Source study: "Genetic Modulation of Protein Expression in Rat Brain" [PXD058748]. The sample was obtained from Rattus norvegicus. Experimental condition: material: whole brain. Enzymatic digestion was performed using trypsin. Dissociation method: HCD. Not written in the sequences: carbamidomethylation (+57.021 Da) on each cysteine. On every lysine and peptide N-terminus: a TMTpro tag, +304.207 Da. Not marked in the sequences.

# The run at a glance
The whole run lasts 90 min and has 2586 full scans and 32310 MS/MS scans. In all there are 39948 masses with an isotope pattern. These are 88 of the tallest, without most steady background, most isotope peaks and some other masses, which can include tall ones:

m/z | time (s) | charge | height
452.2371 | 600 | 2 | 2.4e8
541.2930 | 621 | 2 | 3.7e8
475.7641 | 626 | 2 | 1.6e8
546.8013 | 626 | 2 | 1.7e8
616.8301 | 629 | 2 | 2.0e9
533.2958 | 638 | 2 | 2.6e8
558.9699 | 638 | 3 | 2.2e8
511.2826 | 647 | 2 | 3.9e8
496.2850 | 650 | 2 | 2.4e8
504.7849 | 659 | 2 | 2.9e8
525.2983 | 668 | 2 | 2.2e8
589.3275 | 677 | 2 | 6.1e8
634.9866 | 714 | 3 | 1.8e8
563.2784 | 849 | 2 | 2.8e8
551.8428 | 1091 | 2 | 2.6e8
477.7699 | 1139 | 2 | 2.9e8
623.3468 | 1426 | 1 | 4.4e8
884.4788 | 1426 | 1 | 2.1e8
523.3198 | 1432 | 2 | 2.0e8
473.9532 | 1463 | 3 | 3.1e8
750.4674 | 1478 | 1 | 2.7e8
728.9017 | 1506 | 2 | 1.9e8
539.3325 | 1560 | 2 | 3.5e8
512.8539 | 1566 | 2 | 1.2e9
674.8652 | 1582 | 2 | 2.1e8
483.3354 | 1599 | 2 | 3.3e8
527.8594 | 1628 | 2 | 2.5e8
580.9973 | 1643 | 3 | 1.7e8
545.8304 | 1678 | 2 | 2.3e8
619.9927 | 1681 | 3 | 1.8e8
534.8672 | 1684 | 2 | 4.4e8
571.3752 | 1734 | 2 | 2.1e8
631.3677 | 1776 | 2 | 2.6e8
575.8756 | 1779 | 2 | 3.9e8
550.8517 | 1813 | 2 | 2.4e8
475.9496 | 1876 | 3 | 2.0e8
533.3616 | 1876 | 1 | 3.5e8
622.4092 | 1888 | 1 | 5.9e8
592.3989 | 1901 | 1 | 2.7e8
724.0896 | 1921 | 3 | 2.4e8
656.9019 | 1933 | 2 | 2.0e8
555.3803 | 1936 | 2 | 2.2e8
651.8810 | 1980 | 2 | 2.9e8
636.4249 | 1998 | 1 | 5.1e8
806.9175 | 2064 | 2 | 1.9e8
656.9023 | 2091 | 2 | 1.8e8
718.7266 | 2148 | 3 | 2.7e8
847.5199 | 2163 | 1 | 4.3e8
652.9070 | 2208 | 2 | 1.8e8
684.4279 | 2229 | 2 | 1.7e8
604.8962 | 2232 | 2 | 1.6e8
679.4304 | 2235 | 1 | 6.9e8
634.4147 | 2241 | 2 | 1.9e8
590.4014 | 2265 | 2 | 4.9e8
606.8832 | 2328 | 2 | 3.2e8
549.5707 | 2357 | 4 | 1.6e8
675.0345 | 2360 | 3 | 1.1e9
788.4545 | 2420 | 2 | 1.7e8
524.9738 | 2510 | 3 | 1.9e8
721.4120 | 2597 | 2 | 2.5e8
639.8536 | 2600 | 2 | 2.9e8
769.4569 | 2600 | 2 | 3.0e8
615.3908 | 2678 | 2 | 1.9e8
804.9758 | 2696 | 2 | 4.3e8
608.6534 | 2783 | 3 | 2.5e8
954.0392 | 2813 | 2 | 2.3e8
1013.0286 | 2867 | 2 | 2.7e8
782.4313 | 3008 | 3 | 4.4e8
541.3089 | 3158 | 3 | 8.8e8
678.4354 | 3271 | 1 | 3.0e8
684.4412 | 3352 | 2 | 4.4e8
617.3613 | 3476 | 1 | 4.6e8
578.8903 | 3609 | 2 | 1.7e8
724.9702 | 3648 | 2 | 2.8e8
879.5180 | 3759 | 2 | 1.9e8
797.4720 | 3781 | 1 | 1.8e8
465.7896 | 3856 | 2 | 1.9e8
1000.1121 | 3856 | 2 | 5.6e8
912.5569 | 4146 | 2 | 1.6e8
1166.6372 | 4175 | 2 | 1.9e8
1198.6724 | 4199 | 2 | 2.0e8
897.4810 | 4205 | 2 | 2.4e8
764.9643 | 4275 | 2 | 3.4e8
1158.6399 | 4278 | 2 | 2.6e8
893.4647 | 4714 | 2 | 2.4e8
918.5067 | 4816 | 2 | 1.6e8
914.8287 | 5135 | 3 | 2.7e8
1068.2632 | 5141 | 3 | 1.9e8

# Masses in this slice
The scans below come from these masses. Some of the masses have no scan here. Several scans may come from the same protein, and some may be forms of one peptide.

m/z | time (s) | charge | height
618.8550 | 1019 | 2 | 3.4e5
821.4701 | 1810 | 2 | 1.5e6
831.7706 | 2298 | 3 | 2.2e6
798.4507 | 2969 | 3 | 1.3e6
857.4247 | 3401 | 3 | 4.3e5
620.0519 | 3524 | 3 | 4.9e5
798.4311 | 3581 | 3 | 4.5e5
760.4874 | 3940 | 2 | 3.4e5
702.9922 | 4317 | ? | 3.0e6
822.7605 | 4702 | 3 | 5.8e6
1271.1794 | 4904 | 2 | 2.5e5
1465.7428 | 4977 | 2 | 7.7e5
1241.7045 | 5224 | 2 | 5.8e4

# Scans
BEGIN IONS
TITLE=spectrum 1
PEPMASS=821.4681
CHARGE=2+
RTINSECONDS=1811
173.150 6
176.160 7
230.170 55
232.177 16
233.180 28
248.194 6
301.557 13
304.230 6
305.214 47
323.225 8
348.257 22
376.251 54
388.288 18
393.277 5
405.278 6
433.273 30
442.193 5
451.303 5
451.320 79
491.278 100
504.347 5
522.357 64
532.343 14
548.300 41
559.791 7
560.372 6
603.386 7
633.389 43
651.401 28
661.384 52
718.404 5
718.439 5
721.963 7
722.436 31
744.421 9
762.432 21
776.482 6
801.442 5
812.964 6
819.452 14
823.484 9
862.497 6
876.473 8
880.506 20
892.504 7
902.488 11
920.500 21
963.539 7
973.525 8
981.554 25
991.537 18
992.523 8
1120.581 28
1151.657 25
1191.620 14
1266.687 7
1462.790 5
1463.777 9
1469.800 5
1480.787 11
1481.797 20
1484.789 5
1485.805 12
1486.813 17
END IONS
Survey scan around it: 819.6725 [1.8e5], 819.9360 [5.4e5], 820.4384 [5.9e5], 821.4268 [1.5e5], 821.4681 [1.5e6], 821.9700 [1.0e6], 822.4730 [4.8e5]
Match: ADGLTGTAEAK
Estimated confidence: near certain
Other candidates: n/a
Protein: ArfGAP with GTPase domain, ankyrin repeat and PH domain 1 (Agap1, A0ABK0LSI4)
Interpreted peaks:
mz,ion
305.214,tag ion
348.257,a1
376.251,b1
451.320,y1
491.278,b2
504.347,y2-H2O
522.357,y2
548.300,b3
633.389,y3-H2O
651.401,y3
661.384,b4
722.436,y4
744.421,b5-H2O
762.432,b5
801.442,b6-H2O
819.452,b6
823.484,y5
862.497,y6-H2O
880.506,y6
892.504,a7
902.488,b7-H2O
920.500,b7
963.539,y7-H2O
973.525,b8-H2O
981.554,y7
991.537,b8
1120.581,b9
1151.657,y9
1191.620,b10
1266.687,y10

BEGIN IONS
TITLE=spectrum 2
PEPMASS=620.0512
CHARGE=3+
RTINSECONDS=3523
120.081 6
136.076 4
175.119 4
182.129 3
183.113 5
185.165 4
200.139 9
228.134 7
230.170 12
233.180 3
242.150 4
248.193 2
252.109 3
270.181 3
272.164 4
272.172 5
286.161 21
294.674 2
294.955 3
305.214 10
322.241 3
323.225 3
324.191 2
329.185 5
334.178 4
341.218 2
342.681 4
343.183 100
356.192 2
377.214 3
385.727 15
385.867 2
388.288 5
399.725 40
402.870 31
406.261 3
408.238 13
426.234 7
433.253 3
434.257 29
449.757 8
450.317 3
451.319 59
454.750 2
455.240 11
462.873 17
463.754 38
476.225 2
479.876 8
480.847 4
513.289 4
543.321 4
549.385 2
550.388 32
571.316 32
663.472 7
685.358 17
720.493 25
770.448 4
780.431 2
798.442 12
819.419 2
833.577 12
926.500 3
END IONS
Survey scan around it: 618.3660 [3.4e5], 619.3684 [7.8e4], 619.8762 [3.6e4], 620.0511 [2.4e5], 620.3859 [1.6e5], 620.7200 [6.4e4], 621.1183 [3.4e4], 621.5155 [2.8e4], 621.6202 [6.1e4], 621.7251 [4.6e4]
Match: EHNLQVLGLVK
Estimated confidence: near certain
Other candidates: n/a
Protein: Neogenin (Neo1, P97603)
Interpreted peaks:
mz,ion
200.139,int NL-CO
228.134,int NL
242.150,int LQ
252.109,int HN
270.181,int VLG
286.161,b2++
305.214,tag ion
334.178,b3-H2O++
341.218,int LQV
343.183,b3++
356.192,int NLQ
399.725,b4++
406.261,a1
434.257,b1
451.319,y1
454.750,b5-H2O++
455.240,b5-NH3++
463.754,b5++
513.289,b6++
543.321,a2
550.388,y2
571.316,b2
663.472,y3
685.358,b3
720.493,y4
770.448,a4
780.431,b4-H2O
798.442,b4
833.577,y5
926.500,b5

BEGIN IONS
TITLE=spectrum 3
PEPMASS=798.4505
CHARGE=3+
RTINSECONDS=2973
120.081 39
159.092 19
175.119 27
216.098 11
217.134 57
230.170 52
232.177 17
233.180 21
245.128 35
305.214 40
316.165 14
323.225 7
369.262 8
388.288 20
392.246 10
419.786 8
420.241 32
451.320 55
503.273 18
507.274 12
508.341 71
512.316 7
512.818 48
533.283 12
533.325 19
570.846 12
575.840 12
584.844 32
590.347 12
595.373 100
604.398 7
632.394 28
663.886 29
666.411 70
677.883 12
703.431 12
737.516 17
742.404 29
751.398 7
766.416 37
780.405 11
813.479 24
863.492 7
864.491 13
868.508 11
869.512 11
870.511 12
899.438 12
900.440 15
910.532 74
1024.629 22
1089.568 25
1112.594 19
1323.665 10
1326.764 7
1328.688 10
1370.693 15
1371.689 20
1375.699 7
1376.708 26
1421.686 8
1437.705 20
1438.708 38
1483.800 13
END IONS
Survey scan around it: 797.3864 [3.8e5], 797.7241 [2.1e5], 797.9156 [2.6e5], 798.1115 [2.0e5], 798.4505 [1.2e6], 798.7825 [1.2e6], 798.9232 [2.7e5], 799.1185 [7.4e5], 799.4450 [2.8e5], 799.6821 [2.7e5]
Match: KTADGSWEPFASGK
Estimated confidence: near certain
Other candidates: n/a
Protein: Transthyretin (Ttr, P02767)
Interpreted peaks:
mz,ion
120.081,imm F
159.092,imm W
216.098,int ASG
217.134,int PF-CO
245.128,int PF
305.214,tag ion
316.165,int PFA
369.262,b1++
419.786,b2++
451.320,y1
508.341,y2
512.818,b4++
575.840,b6-H2O++
584.844,b6++
595.373,y3
666.411,y4
677.883,b7++
737.516,b1
742.404,b8++
813.479,y5
910.532,y6
1024.629,b4
1483.800,b8

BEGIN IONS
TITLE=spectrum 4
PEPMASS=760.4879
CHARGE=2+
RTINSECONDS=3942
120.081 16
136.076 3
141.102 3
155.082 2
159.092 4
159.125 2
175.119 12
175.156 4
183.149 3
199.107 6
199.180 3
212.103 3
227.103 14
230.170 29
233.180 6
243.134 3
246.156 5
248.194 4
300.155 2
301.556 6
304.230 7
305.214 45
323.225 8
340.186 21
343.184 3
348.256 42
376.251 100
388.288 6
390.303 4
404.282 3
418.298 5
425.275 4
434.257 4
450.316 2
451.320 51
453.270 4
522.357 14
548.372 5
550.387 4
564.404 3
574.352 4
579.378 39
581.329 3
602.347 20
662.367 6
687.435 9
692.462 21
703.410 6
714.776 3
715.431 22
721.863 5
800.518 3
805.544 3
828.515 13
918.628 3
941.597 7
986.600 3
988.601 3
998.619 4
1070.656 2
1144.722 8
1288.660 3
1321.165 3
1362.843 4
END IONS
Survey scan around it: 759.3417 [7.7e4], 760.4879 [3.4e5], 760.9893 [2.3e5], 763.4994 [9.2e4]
Match: APELLLGAK
Estimated confidence: near certain
Other candidates: n/a
Protein: Protein kinase domain-containing protein (AABR07040938.1, A0ABK0LRM0)
Interpreted peaks:
mz,ion
199.107,int PE-CO
227.103,int PE
243.134,int EL
305.214,tag ion
340.186,int PEL
348.256,a1
376.251,b1
451.320,y1
453.270,int PELL
522.357,y2
574.352,a3
579.378,y3
602.347,b3
687.435,a4
692.462,y4
715.431,b4
800.518,a5
805.544,y5
828.515,b5
918.628,y6
941.597,b6
998.619,b7
1144.722,y8

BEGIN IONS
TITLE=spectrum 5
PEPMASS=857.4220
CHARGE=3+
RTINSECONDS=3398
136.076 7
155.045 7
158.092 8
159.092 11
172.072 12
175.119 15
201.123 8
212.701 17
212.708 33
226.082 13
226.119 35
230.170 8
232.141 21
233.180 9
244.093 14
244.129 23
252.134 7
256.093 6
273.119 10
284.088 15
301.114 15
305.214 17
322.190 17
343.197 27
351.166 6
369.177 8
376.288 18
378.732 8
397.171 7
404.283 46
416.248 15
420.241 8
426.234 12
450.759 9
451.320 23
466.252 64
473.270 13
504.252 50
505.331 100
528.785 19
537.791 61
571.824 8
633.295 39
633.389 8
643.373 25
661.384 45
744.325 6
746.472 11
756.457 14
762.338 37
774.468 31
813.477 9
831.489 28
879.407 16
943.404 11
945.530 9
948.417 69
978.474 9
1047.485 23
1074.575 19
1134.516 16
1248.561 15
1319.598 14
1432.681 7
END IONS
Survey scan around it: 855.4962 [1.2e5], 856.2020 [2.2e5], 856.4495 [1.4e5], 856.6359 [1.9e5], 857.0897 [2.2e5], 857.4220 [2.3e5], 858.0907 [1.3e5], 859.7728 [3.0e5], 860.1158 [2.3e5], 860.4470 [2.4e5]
Match: VM[Oxidation]SSIGNELANSVWEEGSQGR
Estimated confidence: near certain
Other candidates: n/a
Protein: ArfGAP with GTPase domain, ankyrin repeat and PH domain 1 (Agap1, A0ABK0LSI4)
Interpreted peaks:
mz,ion
158.092,y1-NH3
159.092,imm W
175.119,y1
232.141,y2
273.119,int ANS
301.114,int GNE
305.214,tag ion
376.288,a1
404.283,b1
504.252,y5
633.295,y6
661.384,b4-CH4SO
744.325,y7-H2O
762.338,y7
774.468,b5-CH4SO
831.489,b6-CH4SO
945.530,b7-CH4SO
948.417,y8
1047.485,y9
1074.575,b8-CH4SO
1134.516,y10
1248.561,y11
1319.598,y12
1432.681,y13

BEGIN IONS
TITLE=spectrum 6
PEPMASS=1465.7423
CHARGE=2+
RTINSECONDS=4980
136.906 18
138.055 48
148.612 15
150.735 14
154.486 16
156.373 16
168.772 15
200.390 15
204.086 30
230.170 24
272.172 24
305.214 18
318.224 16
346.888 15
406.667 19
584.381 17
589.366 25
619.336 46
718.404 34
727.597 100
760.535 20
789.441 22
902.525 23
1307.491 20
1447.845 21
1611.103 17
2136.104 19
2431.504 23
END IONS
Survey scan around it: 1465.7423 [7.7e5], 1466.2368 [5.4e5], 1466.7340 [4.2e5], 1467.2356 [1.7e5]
Match: QADVALLEETADEEEPELTASLPR
Estimated confidence: toss-up
Other candidates: n/a
Protein: E3 ubiquitin-protein ligase TRIM32 (Trim32, Q66H79), if the peptide is right
Interpreted peaks:
mz,ion
272.172,y2
305.214,tag ion
619.336,b3
718.404,b4
789.441,b5
902.525,b6

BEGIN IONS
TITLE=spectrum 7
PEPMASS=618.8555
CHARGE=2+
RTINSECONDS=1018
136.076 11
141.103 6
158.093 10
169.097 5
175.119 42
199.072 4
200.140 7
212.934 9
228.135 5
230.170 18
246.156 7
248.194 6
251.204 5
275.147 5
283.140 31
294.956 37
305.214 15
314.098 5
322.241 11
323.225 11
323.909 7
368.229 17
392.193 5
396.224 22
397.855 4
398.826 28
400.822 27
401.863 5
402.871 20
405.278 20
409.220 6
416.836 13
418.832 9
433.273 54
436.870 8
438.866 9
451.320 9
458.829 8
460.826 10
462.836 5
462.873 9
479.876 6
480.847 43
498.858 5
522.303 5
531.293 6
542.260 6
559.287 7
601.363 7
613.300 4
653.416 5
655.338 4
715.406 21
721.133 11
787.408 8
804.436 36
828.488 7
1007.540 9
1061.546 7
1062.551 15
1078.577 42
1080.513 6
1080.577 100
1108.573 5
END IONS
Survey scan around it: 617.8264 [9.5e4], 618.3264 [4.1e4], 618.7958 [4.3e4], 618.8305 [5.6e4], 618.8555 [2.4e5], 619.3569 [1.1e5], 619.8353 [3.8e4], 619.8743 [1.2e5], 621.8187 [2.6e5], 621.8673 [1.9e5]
Match: QPANIYAR
Estimated confidence: near certain
Other candidates: n/a
Protein: Neogenin (Neo1, P97603)
Interpreted peaks:
mz,ion
136.076,imm Y
158.093,y1-NH3
175.119,y1
246.156,y2
283.140,int PAN
305.214,tag ion
392.193,y3-NH3
396.224,int PANI
405.278,a1
409.220,y3
433.273,b1
522.303,y4
559.287,int PANIY
601.363,b3
715.406,b4
787.408,y7-NH3
804.436,y7
828.488,b5

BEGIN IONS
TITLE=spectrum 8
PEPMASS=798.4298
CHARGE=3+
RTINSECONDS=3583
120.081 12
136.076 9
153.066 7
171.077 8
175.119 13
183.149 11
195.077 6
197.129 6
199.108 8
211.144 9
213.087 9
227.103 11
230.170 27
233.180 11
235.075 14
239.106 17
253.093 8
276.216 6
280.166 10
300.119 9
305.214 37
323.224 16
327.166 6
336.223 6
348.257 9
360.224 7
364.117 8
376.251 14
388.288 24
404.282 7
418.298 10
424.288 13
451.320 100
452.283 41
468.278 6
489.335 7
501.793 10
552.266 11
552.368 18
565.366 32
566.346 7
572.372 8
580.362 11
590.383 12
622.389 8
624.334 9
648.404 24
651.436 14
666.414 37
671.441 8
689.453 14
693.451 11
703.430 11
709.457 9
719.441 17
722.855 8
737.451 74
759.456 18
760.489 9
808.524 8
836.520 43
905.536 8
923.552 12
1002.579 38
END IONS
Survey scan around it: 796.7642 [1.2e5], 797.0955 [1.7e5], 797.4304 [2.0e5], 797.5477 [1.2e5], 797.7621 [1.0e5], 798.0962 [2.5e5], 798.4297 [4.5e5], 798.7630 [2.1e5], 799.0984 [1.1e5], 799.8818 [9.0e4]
Match: FLTAVSM[Oxidation]EQPEM[Oxidation]LEK
Estimated confidence: very likely
Other candidates: n/a
Protein: Glutathione S-transferase kappa 1 (Gstk1, P24473)
Interpreted peaks:
mz,ion
120.081,imm F
199.108,int PE-CO
227.103,int PE
235.075,int SM[Oxidation]
305.214,tag ion
364.117,int SM[Oxidation]E
424.288,a1
451.320,y1
452.283,b1
565.366,b2
580.362,y2
648.404,b3-H2O
666.414,b3
693.451,y3
709.457,a4
719.441,b4-H2O
737.451,b4
808.524,a5
836.520,b5
905.536,b6-H2O
923.552,b6
1002.579,y6-CH4SO

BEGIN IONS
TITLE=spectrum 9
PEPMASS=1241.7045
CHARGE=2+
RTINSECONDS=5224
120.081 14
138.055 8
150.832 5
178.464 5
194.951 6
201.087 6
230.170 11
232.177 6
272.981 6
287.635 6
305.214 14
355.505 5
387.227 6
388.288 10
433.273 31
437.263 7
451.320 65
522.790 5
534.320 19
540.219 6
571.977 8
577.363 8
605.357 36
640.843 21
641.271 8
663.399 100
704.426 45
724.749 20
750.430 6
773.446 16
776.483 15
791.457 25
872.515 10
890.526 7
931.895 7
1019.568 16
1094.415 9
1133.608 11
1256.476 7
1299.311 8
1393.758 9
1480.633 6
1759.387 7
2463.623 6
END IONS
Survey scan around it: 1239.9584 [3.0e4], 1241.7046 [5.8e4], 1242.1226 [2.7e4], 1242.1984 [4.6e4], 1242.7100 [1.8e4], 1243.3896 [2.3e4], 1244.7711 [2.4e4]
Match: QTAVSVENFIAELLPDK
Estimated confidence: near certain
Other candidates: n/a
Protein: Protein PRRC1 (Prrc1, Q3T1I4)
Interpreted peaks:
mz,ion
120.081,imm F
201.087,int AE
305.214,tag ion
433.273,b1
451.320,y1
534.320,b2
577.363,a3
605.357,b3
663.399,y3
704.426,b4
773.446,b5-H2O
776.483,y4
791.457,b5
872.515,b6-H2O
890.526,b6
1019.568,b7
1133.608,b8
1393.758,b10

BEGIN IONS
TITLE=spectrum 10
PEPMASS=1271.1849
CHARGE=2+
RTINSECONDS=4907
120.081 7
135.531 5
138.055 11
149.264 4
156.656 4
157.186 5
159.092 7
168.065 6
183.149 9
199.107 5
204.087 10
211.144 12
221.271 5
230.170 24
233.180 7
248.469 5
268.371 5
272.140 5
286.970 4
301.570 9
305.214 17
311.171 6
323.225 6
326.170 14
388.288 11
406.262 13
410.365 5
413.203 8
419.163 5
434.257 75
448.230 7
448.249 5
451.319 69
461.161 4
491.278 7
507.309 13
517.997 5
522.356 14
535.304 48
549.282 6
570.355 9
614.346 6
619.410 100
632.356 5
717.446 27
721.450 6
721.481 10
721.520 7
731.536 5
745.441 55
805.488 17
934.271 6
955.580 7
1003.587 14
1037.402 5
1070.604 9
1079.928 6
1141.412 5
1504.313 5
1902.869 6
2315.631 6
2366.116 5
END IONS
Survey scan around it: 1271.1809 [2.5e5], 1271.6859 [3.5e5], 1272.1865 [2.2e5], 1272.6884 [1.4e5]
Match: ETPLPIDSSM[Oxidation]FPTWPAK
Estimated confidence: near certain
Other candidates: n/a
Protein: Protein kinase domain-containing protein (AABR07040938.1, A0ABK0LRM0)
Interpreted peaks:
mz,ion
120.081,imm F
159.092,imm W
183.149,int PL-CO
199.107,int TP
211.144,int PL
305.214,tag ion
326.170,int PID
406.262,a1
413.203,int PIDS
434.257,b1
451.319,y1
507.309,a2
522.356,y2
535.304,b2
614.346,b3-H2O
619.410,y3
632.356,b3
717.446,a4
745.441,b4
805.488,y4
955.580,b6
1003.587,y6
1070.604,b7

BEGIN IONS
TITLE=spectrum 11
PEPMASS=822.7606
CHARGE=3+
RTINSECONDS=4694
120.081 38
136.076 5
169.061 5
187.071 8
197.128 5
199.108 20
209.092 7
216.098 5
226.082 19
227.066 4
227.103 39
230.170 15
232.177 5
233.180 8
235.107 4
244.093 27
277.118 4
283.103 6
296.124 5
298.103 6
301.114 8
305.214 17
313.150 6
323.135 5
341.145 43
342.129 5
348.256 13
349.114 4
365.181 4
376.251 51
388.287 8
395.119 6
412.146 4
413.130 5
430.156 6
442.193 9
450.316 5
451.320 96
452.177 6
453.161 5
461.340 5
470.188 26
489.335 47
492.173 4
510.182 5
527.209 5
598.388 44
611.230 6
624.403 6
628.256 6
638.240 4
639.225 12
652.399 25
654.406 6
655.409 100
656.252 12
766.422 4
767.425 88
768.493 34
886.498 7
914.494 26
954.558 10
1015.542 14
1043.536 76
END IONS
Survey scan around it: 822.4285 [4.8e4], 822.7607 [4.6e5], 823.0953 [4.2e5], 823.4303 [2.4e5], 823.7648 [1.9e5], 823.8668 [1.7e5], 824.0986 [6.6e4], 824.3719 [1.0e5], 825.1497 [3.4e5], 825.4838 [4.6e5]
Match: ALYDFEPENEGELGFK
Estimated confidence: near certain
Other candidates: n/a
Protein: Endophilin-A1 (Sh3gl2, O35179)
Interpreted peaks:
mz,ion
120.081,imm F
136.076,imm Y
169.061,int EG-H2O
187.071,int EG
199.108,int EP-CO
209.092,int EP-H2O
216.098,int EN-CO
226.082,int EN-H2O
227.103,int EP
244.093,int EN
277.118,int FE
283.103,int NEG-H2O
301.114,int NEG
305.214,tag ion
323.135,int PEN-H2O
341.145,int PEN
348.256,a1
376.251,b1
430.156,int ENEG
451.320,y1
461.340,a2
470.188,int EPEN
489.335,b2
527.209,int PENEG
598.388,y2
624.403,a3
652.399,b3
655.409,y3
656.252,int PENEGE
767.425,b4
768.493,y4
886.498,a5
914.494,b5
954.558,y6
1015.542,a6
1043.536,b6

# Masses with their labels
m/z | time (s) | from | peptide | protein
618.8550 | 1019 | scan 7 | QPANIYAR | Neo1
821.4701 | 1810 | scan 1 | ADGLTGTAEAK | Agap1
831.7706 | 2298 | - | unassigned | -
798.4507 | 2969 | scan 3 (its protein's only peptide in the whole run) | KTADGSWEPFASGK | Ttr (rests on one peptide)
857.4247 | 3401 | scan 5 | VM[Oxidation]SSIGNELANSVWEEGSQGR | Agap1
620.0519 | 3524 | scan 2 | EHNLQVLGLVK | Neo1
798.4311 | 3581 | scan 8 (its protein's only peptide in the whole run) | FLTAVSM[Oxidation]EQPEM[Oxidation]LEK | Gstk1 (rests on one peptide)
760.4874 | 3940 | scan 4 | APELLLGAK | Protein kinase domain-containing protein (A0ABK0LRM0)
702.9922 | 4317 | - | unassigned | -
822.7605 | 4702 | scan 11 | ALYDFEPENEGELGFK | Sh3gl2
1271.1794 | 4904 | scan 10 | ETPLPIDSSM[Oxidation]FPTWPAK | Protein kinase domain-containing protein (A0ABK0LRM0)
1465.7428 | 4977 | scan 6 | QADVALLEETADEEEPELTASLPR (uncertain) | Trim32, if the peptide is right
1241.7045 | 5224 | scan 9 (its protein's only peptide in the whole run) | QTAVSVENFIAELLPDK | Prrc1 (rests on one peptide)

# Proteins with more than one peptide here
- Scans 1 and 5: 2 peptides of ArfGAP with GTPase domain, ankyrin repeat and PH domain 1 (Agap1, A0ABK0LSI4). These scans cover residues 792-802 and 954-974 of its 1135 residues.
- Scans 2 and 7: 2 peptides of Neogenin (Neo1, P97603). These scans cover residues 315-322 and 361-371 of its 1377 residues.
- Scans 4 and 10: 2 peptides of Protein kinase domain-containing protein (AABR07040938.1, A0ABK0LRM0). These scans cover residues 522-530 and 642-658 of its 712 residues.